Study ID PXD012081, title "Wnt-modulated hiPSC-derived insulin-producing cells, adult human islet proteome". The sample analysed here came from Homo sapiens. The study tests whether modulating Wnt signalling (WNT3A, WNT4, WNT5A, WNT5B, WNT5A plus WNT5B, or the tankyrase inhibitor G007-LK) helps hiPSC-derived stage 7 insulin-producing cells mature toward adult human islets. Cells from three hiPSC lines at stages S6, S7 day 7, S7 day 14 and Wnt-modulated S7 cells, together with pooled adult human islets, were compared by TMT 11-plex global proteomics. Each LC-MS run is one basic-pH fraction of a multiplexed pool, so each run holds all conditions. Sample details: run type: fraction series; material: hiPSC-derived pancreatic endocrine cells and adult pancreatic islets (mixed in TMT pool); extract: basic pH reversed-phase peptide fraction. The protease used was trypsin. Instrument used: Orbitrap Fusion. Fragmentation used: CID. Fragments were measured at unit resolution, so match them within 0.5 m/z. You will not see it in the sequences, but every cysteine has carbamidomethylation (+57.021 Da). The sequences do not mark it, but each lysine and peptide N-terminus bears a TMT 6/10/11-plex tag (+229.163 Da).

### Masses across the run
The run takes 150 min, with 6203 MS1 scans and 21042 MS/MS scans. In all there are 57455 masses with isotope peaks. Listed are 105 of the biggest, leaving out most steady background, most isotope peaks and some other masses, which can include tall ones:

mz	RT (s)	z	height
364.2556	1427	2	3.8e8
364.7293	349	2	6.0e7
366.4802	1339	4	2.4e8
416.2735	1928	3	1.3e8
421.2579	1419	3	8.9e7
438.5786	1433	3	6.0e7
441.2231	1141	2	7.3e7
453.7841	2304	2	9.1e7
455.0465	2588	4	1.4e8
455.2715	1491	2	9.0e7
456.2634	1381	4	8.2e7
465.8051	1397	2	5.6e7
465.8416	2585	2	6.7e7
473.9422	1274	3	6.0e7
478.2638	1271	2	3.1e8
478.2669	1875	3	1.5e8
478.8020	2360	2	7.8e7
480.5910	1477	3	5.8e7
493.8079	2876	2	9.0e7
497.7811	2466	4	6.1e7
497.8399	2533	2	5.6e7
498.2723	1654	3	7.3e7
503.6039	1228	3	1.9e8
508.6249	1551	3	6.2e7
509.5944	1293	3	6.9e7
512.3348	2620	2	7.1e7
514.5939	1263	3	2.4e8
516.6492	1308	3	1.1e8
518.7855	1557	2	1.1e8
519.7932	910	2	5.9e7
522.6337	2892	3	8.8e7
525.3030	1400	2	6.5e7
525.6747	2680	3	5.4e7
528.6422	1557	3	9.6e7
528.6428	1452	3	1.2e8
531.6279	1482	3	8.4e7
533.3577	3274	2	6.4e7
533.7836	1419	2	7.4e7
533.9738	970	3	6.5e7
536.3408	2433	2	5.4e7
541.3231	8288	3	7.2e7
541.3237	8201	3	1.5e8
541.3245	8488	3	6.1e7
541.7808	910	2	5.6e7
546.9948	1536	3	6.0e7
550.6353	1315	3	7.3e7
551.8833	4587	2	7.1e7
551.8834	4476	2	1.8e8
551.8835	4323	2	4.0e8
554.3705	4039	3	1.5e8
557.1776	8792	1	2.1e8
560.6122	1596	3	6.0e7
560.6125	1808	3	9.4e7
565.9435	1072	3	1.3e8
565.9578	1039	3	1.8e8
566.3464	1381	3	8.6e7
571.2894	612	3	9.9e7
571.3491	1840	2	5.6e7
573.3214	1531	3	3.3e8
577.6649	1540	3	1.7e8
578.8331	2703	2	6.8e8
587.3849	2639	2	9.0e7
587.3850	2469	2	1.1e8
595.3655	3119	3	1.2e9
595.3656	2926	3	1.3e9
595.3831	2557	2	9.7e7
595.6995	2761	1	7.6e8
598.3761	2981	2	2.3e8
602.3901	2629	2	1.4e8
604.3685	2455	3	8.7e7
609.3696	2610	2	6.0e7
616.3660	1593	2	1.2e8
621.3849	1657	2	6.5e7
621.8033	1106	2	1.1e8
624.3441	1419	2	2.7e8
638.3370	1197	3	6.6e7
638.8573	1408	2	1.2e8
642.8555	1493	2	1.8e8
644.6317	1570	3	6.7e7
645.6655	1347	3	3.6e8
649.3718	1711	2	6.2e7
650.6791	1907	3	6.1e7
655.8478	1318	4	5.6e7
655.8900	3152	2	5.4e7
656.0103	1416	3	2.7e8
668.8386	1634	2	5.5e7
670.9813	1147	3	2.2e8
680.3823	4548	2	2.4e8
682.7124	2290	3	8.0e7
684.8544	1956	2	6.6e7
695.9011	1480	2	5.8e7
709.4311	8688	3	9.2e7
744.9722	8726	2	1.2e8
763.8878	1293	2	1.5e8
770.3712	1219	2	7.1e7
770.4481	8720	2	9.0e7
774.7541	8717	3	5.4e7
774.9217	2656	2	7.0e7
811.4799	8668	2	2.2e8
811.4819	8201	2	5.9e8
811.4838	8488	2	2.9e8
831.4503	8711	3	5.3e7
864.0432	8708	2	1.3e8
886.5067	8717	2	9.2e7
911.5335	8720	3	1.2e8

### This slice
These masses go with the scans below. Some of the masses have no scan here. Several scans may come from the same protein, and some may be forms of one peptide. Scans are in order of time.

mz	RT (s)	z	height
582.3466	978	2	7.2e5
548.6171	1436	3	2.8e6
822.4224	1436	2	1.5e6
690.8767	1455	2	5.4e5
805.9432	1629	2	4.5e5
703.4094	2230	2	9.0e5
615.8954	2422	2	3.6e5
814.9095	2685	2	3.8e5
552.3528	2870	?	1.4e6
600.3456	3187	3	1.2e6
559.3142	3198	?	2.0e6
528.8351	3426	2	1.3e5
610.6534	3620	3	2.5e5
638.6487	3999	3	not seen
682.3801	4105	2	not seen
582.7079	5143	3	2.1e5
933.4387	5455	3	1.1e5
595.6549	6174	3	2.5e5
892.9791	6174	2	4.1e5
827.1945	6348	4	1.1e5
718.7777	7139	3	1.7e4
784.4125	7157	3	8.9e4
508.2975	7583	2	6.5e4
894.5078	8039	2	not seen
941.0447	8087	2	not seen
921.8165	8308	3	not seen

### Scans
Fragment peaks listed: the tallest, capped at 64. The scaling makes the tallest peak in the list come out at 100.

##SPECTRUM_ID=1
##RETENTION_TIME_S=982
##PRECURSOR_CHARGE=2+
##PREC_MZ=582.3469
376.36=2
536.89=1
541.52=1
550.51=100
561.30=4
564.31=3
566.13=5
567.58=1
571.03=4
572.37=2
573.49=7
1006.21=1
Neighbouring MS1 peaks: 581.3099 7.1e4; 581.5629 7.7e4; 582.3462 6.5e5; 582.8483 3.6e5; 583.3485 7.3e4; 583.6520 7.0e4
Peaks accounted for: 573.49 -> precursor-H2O++, 564.31 -> a4, 572.37 -> y3, 376.36 -> y1
First choice: SGM[Oxidation]APVK 0.90

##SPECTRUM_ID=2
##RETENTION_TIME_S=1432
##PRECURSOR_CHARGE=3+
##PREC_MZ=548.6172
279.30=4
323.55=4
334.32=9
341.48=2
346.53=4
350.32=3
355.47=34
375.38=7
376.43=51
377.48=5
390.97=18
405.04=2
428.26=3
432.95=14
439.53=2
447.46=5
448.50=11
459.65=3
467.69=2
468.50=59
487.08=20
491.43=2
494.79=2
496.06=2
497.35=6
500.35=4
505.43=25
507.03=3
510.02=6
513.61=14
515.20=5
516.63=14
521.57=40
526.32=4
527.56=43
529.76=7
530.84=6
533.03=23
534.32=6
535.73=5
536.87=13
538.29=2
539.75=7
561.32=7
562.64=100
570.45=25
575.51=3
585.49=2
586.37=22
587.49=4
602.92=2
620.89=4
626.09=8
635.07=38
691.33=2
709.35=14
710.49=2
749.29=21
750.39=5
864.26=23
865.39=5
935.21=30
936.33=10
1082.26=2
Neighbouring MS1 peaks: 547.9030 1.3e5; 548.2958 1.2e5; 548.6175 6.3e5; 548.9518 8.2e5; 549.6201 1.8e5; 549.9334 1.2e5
Peaks accounted for: 562.64 -> y3, 468.50 -> b6++, 376.43 -> y1, 635.07 -> b9++, 355.47 -> y4++, 935.21 -> b6, 570.45 -> b8++ or y8-H2O++, 505.43 -> y2, 533.03 -> b7-H2O++, 864.26 -> b5, 586.37 -> b3, 749.29 -> b4, 487.08 -> b2, 390.97 -> y5++, 432.95 -> b5++, 709.35 -> y4, 448.50 -> y6++, 936.33 -> b6 13C, 529.76 -> y7++, 865.39 -> b5 13C, 377.48 -> y1 13C, 750.39 -> b4 13C, 587.49 -> b3 13C, 710.49 -> y4 13C
First choice: EQVYDAM[Oxidation]GEK 0.99

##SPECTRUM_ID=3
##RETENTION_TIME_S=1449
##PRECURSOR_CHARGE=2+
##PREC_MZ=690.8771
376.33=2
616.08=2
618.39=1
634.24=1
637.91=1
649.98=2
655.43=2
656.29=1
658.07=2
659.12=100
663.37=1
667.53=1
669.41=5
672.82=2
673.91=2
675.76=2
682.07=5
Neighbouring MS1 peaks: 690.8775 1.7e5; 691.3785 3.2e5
Peaks accounted for: 682.07 -> precursor-H2O++
First choice: GAM[Oxidation]EELEK 0.90

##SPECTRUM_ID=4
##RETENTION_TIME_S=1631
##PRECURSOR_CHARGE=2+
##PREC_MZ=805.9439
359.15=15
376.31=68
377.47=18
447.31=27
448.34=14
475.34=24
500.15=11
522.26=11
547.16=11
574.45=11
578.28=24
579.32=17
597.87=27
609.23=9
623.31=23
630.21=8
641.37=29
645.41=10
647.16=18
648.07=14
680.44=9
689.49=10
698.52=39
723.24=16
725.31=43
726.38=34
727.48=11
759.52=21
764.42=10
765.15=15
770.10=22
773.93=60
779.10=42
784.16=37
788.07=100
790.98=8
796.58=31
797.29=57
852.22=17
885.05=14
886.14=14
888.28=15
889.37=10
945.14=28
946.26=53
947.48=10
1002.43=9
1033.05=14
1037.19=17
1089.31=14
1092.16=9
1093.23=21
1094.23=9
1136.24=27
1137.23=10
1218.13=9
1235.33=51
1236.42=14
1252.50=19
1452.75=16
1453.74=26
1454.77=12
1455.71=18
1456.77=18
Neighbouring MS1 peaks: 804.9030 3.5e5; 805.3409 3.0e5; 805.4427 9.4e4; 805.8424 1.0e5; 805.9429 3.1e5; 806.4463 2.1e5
Peaks accounted for: 376.31 -> y1, 797.29 -> precursor-H2O++, 1235.33 -> b9, 475.34 -> y2, 759.52 -> y5, 1252.50 -> y9, 377.47 -> y1 13C, 852.22 -> b5, 723.24 -> b4, 359.15 -> b1, 888.28 -> y6, 1089.31 -> y8, 1236.42 -> b9 13C, 522.26 -> b2, 574.45 -> y3, 645.41 -> y4, 889.37 -> y6 13C, 609.23 -> b3, 1002.43 -> y7
First choice: EYSNENAVVK 0.99

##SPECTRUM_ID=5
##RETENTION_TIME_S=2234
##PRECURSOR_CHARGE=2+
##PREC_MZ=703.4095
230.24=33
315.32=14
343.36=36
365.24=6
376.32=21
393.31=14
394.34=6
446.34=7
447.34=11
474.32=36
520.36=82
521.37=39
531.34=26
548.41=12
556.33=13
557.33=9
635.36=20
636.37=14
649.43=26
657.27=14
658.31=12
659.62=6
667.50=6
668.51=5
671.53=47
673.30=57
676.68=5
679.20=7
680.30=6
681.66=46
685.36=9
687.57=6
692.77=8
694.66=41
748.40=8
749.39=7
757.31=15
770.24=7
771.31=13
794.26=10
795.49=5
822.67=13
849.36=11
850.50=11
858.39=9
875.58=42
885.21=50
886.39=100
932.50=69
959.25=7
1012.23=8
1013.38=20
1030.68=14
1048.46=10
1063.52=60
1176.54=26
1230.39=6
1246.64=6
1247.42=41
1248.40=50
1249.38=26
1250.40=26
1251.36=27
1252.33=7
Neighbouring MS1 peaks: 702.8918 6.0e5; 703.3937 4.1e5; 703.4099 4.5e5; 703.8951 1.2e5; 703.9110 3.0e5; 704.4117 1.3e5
Peaks accounted for: 932.50 -> y7, 1063.52 -> y8, 875.58 -> y6, 694.66 -> precursor-H2O++, 474.32 -> b2, 343.36 -> b1, 649.43 -> y4, 531.34 -> b3, 376.32 -> y1, 757.31 -> b5, 315.32 -> a1, 1030.68 -> b8, 548.41 -> y3, 447.34 -> y2, 858.39 -> b6, 446.34 -> a2
First choice: LMGPETTAK 0.99

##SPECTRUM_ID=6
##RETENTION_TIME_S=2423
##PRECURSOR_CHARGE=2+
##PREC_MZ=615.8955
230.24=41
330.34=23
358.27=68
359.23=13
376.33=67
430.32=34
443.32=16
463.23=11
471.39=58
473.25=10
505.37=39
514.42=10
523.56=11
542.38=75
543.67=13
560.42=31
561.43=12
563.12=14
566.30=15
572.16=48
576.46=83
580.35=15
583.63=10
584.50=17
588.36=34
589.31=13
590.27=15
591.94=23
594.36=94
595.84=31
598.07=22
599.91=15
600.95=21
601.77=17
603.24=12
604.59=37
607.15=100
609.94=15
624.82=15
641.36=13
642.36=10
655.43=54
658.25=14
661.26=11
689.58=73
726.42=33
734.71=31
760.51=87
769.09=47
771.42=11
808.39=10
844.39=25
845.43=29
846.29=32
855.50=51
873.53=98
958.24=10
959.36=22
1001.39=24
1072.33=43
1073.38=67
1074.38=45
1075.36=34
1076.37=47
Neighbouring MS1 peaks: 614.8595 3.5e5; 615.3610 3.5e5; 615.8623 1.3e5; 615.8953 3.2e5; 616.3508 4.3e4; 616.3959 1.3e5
Peaks accounted for: 607.15 -> precursor-H2O++, 873.53 -> y6, 760.51 -> y5, 576.46 -> y3, 542.38 -> b3, 689.58 -> y4, 358.27 -> b1, 376.33 -> y1, 471.39 -> b2, 655.43 -> b4, 855.50 -> b6, 505.37 -> y2, 726.42 -> b5, 330.34 -> a1, 443.32 -> a2, 359.23 -> b1 13C, 514.42 -> a3
First choice: QLALAEK 0.99

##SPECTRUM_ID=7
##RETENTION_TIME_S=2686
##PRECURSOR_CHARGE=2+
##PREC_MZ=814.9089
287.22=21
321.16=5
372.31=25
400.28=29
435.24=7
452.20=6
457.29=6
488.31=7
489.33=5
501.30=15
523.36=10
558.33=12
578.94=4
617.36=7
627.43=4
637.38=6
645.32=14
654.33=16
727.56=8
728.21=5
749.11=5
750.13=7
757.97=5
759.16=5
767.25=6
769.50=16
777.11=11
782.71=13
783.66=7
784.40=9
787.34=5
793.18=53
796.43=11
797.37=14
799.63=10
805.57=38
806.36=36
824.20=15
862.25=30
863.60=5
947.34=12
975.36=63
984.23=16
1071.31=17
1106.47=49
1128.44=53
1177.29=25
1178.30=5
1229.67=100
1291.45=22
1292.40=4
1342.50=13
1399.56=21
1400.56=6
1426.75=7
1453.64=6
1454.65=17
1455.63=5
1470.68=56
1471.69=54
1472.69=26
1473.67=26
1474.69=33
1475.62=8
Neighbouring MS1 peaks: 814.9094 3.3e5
Peaks accounted for: 1229.67 -> y11, 975.36 -> b8, 1128.44 -> y10, 1106.47 -> b9, 862.25 -> b7, 400.28 -> b2, 1177.29 -> b10, 372.31 -> a2, 1291.45 -> b11, 287.22 -> b1, 1071.31 -> y9, 1454.65 -> b12, 984.23 -> y8, 654.33 -> y5, 501.30 -> b3, 824.20 -> y7, 645.32 -> b5, 1342.50 -> y12, 558.33 -> b4, 523.36 -> y4, 435.24 -> y3-NH3, 1426.75 -> a12, 617.36 -> a5, 452.20 -> y3, 767.25 -> y6, 321.16 -> y2-NH3, 1455.63 -> b12 13C, 1178.30 -> b10 13C, 787.34 -> b6-H2O, 627.43 -> b5-H2O, 1292.40 -> b11 13C
First choice: GITGSCGLMANYR 0.99

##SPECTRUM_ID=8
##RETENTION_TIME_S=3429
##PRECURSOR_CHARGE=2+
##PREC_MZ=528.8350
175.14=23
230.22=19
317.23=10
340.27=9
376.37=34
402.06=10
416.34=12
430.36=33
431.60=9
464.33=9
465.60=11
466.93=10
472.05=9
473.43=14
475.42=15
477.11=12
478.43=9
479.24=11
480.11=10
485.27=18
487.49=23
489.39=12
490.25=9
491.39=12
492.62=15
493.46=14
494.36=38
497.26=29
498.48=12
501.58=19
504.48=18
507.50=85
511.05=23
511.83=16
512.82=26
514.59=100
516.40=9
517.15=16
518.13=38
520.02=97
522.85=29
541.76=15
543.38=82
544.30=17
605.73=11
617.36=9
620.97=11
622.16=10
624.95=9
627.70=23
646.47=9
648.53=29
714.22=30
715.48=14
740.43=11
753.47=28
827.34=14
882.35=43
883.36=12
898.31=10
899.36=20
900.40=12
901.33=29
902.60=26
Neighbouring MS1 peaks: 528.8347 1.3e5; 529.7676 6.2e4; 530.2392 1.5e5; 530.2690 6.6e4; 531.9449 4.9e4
Peaks accounted for: 514.59 -> y4, 520.02 -> precursor-H2O++, 543.38 -> b3, 882.35 -> b6, 430.36 -> b2, 753.47 -> b5, 175.14 -> y1, 544.30 -> b3 13C, 883.36 -> b6 13C, 740.43 -> y6, 317.23 -> b1
First choice: SLIPLER 0.95

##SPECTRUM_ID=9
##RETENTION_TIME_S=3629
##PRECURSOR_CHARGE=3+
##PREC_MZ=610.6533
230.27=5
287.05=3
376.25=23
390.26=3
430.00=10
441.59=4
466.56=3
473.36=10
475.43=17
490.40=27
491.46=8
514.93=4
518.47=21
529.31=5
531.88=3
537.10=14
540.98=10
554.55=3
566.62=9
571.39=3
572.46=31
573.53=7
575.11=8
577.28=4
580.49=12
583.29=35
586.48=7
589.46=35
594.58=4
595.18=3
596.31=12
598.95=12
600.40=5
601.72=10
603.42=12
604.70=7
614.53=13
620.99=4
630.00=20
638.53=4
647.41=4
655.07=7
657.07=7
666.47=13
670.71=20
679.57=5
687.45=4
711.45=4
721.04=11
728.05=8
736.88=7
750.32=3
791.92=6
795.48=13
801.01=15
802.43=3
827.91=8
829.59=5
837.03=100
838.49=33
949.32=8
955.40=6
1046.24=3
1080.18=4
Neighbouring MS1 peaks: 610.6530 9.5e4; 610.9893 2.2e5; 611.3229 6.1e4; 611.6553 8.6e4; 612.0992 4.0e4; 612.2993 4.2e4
Peaks accounted for: 583.29 -> y7++, 572.46 -> y3, 376.25 -> y1, 518.47 -> y6++, 630.00 -> b7++, 475.43 -> y2, 537.10 -> b2, 666.47 -> b3, 795.48 -> b4, 721.04 -> y9++, 728.05 -> b9++, 573.53 -> y3 13C, 955.40 -> b5, 647.41 -> y8++, 390.26 -> b1, 554.55 -> y3-H2O
First choice: CFEECFRPVK 0.99

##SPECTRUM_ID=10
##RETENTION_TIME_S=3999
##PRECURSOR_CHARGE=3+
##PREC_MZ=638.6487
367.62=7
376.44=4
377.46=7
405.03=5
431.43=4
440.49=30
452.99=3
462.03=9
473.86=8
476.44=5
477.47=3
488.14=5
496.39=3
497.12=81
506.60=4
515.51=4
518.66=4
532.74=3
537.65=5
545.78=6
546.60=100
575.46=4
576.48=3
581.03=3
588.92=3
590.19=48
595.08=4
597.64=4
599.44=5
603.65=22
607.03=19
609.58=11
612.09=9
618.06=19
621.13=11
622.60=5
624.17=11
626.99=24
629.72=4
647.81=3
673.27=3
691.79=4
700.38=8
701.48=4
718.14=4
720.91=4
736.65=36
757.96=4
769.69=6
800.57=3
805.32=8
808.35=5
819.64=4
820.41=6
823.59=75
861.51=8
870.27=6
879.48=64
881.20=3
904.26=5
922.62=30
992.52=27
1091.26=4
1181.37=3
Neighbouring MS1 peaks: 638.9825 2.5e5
Peaks accounted for: 546.60 -> b9++, 497.12 -> b8++, 823.59 -> y7, 879.48 -> b7, 590.19 -> b10++, 736.65 -> y6, 922.62 -> y8, 440.49 -> b7++, 992.52 -> b8, 462.03 -> y8++, 861.51 -> b7-H2O or b15-H2O++, 622.60 -> b4, 518.66 -> y9++, 506.60 -> y4
First choice: FGSTADALVSDDETTR 0.99

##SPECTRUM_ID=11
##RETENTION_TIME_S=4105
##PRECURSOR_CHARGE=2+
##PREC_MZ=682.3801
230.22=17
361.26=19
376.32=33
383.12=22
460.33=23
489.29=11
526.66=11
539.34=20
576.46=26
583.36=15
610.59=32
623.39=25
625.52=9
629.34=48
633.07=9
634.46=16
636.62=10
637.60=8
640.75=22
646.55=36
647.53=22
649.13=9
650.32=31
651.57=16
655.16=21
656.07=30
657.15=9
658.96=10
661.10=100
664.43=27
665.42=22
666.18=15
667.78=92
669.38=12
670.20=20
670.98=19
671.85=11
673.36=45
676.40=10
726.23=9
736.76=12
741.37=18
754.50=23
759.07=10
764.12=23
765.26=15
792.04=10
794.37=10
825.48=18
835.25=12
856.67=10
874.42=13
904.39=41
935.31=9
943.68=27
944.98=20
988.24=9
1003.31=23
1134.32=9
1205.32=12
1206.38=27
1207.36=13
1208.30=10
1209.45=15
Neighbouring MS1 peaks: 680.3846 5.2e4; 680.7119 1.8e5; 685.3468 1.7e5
Peaks accounted for: 673.36 -> precursor-H2O++, 904.39 -> y5, 376.32 -> y1, 610.59 -> y3, 623.39 -> b3, 754.50 -> b4, 460.33 -> b2, 539.34 -> y2, 361.26 -> b1, 741.37 -> y4, 825.48 -> b5
First choice: MVYMAYK 0.99

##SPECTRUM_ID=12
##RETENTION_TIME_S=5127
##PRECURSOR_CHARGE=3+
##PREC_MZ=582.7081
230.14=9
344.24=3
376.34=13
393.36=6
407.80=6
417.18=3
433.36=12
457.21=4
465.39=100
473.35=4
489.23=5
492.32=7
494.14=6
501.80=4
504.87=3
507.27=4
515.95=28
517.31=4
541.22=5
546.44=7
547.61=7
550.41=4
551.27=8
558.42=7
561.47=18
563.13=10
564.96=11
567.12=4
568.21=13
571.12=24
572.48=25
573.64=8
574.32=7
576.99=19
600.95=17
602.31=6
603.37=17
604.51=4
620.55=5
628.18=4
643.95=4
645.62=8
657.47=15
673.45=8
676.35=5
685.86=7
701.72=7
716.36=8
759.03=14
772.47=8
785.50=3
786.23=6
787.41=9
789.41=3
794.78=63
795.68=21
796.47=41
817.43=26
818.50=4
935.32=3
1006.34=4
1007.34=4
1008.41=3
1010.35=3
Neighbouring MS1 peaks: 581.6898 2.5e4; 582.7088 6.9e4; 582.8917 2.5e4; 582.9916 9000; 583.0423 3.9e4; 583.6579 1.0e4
Peaks accounted for: 465.39 -> b4++, 796.47 -> b3-H2O, 515.95 -> b5++, 817.43 -> y6, 572.48 -> b6++, 576.99 -> precursor-H2O+++, 603.37 -> y4, 600.95 -> b7++, 657.47 -> b8++, 376.34 -> y1, 433.36 -> y2, 716.36 -> y5, 645.62 -> y8++, 546.44 -> y3, 818.50 -> y6 13C, 604.51 -> y4 13C, 457.21 -> b2, 344.24 -> b1
First choice: NLKDTLGIGK 0.50 or NLKDTLGLGK 0.50
These differ only by I and L, which have the same mass.

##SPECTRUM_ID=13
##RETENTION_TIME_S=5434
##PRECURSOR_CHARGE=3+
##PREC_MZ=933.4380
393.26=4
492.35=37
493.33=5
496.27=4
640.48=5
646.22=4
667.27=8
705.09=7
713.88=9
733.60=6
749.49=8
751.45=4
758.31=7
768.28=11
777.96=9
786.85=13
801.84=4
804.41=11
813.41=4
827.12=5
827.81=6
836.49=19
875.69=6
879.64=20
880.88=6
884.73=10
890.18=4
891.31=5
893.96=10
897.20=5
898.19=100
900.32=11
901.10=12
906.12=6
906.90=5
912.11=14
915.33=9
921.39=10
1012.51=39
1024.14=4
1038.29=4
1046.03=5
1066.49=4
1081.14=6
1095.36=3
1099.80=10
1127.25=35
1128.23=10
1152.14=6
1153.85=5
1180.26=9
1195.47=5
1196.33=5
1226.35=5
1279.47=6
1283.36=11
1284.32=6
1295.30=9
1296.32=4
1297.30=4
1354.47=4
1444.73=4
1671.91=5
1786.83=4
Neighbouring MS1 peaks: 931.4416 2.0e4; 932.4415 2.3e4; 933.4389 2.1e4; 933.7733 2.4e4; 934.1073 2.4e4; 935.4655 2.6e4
Peaks accounted for: 1012.51 -> y9, 492.35 -> b2, 1127.25 -> y10, 836.49 -> b15++, 786.85 -> b14++, 804.41 -> b6, 768.28 -> y7, 1283.36 -> y12, 1128.23 -> y10 13C, 893.96 -> b16++, 884.73 -> b16-H2O++, 713.88 -> b12-H2O++, 777.96 -> b14-H2O++, 915.33 -> y8, 667.27 -> y6, 749.49 -> b13-H2O++, 758.31 -> b13++, 1279.47 -> b11-H2O, 1284.32 -> y12 13C, 1152.14 -> b21++, 493.33 -> b2 13C, 891.31 -> b7, 1671.91 -> b15, 1153.85 -> y23++, 1226.35 -> y11, 1038.29 -> b8, 646.22 -> b4, 393.26 -> b1, 496.27 -> y4, 1444.73 -> b12, 1786.83 -> b16, 1066.49 -> b19++, 1354.47 -> y13, 801.84 -> y15++
First choice: YVPGSASM[Oxidation]GTTM[Oxidation]AGVDPFTGNSAYR 0.99

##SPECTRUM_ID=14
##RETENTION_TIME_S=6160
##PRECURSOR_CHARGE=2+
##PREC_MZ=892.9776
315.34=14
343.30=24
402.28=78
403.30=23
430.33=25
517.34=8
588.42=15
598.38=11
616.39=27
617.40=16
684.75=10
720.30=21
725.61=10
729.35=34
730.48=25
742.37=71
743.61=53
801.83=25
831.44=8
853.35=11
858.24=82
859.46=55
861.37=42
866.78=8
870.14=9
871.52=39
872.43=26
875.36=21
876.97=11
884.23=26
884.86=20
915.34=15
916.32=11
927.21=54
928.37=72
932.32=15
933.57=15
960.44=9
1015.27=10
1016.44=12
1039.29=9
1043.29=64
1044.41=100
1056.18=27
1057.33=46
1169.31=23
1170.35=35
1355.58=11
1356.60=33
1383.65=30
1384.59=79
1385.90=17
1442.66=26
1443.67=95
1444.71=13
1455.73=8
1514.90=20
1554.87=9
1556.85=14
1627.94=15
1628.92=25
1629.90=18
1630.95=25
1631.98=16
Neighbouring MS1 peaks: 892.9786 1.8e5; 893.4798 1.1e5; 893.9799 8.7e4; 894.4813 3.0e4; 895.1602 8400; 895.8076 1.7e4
Peaks accounted for: 858.24 -> b5, 402.28 -> y4 or a2, 742.37 -> y7, 1043.29 -> b7, 927.21 -> y9, 729.35 -> b4, 1383.65 -> b10, 616.39 -> b3, 1442.66 -> y13, 884.23 -> precursor-H2O++, 430.33 -> b2, 343.30 -> b1, 1169.31 -> y11, 915.34 -> b6, 588.42 -> a3, 315.34 -> a1, 853.35 -> y8-NH3, 598.38 -> b3-H2O, 1355.58 -> y12, 916.32 -> b6 13C, 870.14 -> y8, 517.34 -> y5
First choice: ISWLEGQPQDAVGR 0.99

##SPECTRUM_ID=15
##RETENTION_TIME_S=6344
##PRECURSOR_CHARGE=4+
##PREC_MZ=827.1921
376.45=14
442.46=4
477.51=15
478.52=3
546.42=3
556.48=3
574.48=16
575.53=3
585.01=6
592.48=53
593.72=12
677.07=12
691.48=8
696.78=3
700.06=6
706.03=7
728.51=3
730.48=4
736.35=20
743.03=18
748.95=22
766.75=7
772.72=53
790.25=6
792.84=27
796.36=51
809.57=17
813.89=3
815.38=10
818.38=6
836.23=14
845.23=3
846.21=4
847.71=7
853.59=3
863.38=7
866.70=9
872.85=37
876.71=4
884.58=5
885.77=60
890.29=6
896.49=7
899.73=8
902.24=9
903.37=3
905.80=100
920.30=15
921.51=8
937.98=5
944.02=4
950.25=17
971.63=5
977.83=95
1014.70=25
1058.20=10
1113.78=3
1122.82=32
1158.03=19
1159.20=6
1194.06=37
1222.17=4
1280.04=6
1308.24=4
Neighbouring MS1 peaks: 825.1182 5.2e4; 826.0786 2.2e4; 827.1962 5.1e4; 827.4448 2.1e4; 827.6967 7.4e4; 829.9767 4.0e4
Peaks accounted for: 885.77 -> b12++, 592.48 -> y3, 1194.06 -> b18++, 1122.82 -> b16++, 792.84 -> b10++, 1014.70 -> b14++, 736.35 -> b9++, 1158.03 -> b17++, 950.25 -> b13++, 809.57 -> y14-H2O++, 574.48 -> y3-H2O, 477.51 -> y2, 376.45 -> y1, 836.23 -> b11++, 1058.20 -> b15++, 866.70 -> b6-NH3, 691.48 -> y4, 1280.04 -> b20++, 442.46 -> b2, 730.48 -> y5-H2O, 1308.24 -> b21++, 1113.78 -> b8, 478.52 -> y2 13C
First choice: LVPSQEETKLSVEESEAAGDGVDTK 0.99

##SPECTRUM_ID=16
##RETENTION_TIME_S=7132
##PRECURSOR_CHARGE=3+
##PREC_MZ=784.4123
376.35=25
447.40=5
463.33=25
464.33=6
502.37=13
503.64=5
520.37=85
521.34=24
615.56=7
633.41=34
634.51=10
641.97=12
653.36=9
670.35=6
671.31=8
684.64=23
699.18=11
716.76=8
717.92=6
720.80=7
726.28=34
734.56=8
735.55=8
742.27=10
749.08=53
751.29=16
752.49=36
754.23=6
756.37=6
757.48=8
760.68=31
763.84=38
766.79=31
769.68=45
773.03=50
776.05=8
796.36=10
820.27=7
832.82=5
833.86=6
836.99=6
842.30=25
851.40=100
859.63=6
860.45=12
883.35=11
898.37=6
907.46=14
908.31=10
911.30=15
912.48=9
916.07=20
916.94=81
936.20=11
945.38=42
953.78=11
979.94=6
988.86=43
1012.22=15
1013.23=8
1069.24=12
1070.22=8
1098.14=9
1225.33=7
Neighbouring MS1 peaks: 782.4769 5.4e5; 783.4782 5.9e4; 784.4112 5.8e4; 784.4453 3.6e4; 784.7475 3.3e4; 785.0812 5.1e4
Peaks accounted for: 520.37 -> y3, 916.94 -> b14++, 769.68 -> b12-H2O++, 988.86 -> b16++, 945.38 -> b15++, 633.41 -> y4, 376.35 -> y1, 463.33 -> y2, 521.34 -> y3 13C, 684.64 -> b10++, 911.30 -> b5, 907.46 -> b14-H2O++, 502.37 -> y3-H2O, 641.97 -> y10++, 936.20 -> b15-H2O++, 634.51 -> y4 13C, 796.36 -> y5, 912.48 -> b5 13C, 653.36 -> b3, 615.56 -> y4-H2O, 720.80 -> y12++, 670.35 -> y11++, 464.33 -> y2 13C
First choice: YFLEETGPNSTSYLGSK 0.99

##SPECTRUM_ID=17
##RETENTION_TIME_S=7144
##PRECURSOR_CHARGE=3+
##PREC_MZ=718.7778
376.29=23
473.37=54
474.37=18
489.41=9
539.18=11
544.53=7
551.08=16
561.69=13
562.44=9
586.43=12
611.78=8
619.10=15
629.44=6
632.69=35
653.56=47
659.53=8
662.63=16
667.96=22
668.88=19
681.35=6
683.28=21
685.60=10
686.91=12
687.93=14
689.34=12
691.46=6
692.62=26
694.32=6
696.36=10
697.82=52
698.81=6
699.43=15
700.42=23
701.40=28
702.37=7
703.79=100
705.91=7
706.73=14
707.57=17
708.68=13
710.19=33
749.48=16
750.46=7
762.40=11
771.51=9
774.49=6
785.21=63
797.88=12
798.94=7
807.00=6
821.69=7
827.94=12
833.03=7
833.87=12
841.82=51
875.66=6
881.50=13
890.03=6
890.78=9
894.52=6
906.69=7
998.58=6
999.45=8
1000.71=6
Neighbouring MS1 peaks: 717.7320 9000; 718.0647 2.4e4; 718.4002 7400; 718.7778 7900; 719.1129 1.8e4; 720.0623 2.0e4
Peaks accounted for: 703.79 -> b9++, 785.21 -> b10++, 473.37 -> y2, 841.82 -> b11++, 632.69 -> b7++, 692.62 -> y10++, 376.29 -> y1, 667.96 -> b8++, 474.37 -> y2 13C, 551.08 -> b6++, 749.48 -> y4, 586.43 -> y3, 771.51 -> b3, 750.46 -> y4 13C, 890.03 -> b12++
First choice: KAIETVYAAYLPK 0.99

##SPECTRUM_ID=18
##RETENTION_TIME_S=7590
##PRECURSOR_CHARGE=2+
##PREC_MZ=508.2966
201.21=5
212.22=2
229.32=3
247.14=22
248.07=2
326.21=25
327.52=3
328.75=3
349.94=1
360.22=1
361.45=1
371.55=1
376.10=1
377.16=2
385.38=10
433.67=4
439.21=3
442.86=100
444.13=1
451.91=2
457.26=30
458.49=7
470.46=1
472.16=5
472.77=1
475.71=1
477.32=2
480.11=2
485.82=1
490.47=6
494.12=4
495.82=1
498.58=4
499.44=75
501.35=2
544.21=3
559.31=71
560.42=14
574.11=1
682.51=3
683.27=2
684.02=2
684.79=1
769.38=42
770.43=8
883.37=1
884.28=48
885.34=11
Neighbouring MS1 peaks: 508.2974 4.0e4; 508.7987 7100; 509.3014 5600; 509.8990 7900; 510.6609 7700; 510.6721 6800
Peaks accounted for: 499.44 -> precursor-H2O++, 559.31 -> b3, 884.28 -> b6, 769.38 -> b5, 457.26 -> y4, 247.14 -> y2, 560.42 -> b3 13C, 885.34 -> b6 13C, 770.43 -> b5 13C, 472.16 -> b2, 544.21 -> y5, 439.21 -> y4-H2O
First choice: ELSPLDL 0.98

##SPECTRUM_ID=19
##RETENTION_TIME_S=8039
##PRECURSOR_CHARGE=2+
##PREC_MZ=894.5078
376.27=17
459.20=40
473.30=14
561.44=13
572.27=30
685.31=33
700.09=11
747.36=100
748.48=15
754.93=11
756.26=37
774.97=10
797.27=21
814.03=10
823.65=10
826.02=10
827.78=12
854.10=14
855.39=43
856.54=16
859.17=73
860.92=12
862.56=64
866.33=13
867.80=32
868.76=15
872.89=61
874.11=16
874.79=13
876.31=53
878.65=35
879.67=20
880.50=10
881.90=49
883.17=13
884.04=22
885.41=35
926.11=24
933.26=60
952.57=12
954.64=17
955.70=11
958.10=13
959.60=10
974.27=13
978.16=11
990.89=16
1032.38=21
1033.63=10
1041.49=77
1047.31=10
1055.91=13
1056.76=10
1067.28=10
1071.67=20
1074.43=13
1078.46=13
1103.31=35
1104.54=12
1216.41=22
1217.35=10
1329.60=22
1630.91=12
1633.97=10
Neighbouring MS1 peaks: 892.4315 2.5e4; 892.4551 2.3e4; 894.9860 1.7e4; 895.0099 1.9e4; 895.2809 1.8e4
Peaks accounted for: 747.36 -> y4, 1041.49 -> b8, 862.56 -> y5, 933.26 -> y6, 855.39 -> b6, 459.20 -> b2, 756.26 -> b5, 1103.31 -> y8, 885.41 -> precursor-H2O++, 685.31 -> b4, 572.27 -> b3, 1216.41 -> y9, 1329.60 -> y10, 1032.38 -> y7, 376.27 -> y1, 856.54 -> b6 13C, 748.48 -> y4 13C, 561.44 -> y3, 1217.35 -> y9 13C
First choice: NDILAVADWGQK 0.99

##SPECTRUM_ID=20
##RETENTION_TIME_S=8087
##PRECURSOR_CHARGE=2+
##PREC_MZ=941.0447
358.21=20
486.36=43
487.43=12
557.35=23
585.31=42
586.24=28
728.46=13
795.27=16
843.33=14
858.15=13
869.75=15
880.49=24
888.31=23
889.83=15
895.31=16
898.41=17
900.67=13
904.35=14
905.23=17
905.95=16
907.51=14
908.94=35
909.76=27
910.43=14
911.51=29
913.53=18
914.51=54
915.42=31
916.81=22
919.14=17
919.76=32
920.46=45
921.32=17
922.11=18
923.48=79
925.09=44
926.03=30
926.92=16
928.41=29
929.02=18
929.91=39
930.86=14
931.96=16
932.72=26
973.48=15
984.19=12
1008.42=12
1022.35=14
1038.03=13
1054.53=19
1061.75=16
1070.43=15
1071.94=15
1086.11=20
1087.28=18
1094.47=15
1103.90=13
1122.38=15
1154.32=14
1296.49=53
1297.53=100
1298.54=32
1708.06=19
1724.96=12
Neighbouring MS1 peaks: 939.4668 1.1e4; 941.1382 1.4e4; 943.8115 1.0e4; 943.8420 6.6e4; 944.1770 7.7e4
Peaks accounted for: 914.51 -> a6, 1296.49 -> y11, 486.36 -> b2, 585.31 -> b3, 557.35 -> a3, 358.21 -> b1, 795.27 -> b5, 931.96 -> precursor-H2O++, 487.43 -> b2 13C
First choice: QQVPIFPQPLITDR 0.90

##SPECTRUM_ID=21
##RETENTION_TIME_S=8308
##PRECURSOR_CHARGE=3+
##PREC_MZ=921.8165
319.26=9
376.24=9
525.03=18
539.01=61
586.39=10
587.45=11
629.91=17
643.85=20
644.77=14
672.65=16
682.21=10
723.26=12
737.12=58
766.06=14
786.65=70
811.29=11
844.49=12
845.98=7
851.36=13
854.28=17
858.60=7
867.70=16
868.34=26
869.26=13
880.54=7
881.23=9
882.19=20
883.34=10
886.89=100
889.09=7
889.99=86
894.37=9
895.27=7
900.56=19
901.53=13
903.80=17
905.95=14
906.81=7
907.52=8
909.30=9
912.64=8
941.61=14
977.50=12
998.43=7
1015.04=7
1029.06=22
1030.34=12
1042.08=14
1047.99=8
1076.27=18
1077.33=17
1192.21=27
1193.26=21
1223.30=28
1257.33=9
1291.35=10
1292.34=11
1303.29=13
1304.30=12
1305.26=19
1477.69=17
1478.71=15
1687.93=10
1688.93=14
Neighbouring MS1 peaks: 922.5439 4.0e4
Peaks accounted for: 786.65 -> b10++, 539.01 -> b5++, 737.12 -> b9++, 1223.30 -> b17++, 1192.21 -> y10, 868.34 -> b11++, 1029.06 -> y9, 1193.26 -> y10 13C, 882.19 -> y8, 643.85 -> b7++, 1076.27 -> b5, 941.61 -> b12++, 851.36 -> b3, 844.49 -> y15++, 587.45 -> b6++ or y10-H2O++, 811.29 -> y7, 883.34 -> y8 13C, 1291.35 -> y11, 682.21 -> y6, 998.43 -> y18-H2O++, 858.60 -> b11-H2O++
First choice: YKTPQPIGEVYFAETFDSGR 0.99

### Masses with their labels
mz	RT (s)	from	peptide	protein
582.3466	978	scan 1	SGM[Oxidation]APVK	DNAJC10
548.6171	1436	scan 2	EQVYDAM[Oxidation]GEK	NASP
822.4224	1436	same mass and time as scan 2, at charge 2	EQVYDAM[Oxidation]GEK	NASP
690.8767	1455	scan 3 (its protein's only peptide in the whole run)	GAM[Oxidation]EELEK	SMAD5 (or a close relative) (rests on one peptide)
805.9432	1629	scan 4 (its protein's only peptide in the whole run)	EYSNENAVVK	RIPK1 (rests on one peptide)
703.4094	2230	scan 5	LMGPETTAK	AGL
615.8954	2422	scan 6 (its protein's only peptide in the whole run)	QLALAEK	RRP36 (rests on one peptide)
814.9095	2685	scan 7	GITGSCGLMANYR	MLYCD
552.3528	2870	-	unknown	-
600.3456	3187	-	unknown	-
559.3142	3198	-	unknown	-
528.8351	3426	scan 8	SLIPLER	FILIP1L
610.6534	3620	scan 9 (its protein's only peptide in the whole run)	CFEECFRPVK	DOP1B (rests on one peptide)
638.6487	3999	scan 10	FGSTADALVSDDETTR	MIA3
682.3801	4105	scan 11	MVYMAYK	DPYSL3
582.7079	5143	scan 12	NLKDTLGIGK (I or L uncertain)	NCK1 (or a close relative)
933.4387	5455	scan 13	YVPGSASM[Oxidation]GTTM[Oxidation]AGVDPFTGNSAYR	PLAA
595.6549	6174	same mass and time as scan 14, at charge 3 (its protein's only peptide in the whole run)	ISWLEGQPQDAVGR	DNAJC17 (rests on one peptide)
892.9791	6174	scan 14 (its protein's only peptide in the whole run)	ISWLEGQPQDAVGR	DNAJC17 (rests on one peptide)
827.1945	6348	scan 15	LVPSQEETKLSVEESEAAGDGVDTK	NASP
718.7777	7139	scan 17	KAIETVYAAYLPK	MLH1
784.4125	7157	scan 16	YFLEETGPNSTSYLGSK	MLYCD
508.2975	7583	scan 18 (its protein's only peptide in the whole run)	ELSPLDL	PPY (rests on one peptide)
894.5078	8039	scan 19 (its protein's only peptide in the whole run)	NDILAVADWGQK	IFT122 (rests on one peptide)
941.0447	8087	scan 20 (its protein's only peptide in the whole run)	QQVPIFPQPLITDR	FASTK (rests on one peptide)
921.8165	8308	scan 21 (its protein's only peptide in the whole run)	YKTPQPIGEVYFAETFDSGR	CLGN (rests on one peptide)

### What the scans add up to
- Scans 2 and 15: 2 peptides of Nuclear autoantigenic sperm protein (NASP, P49321). These scans cover residues 145-154 and 418-442 of its 788 residues.
- Scans 7 and 16: 2 peptides of Malonyl-CoA decarboxylase, mitochondrial (MLYCD, O95822). These scans cover residues 443-472 of its 493 residues.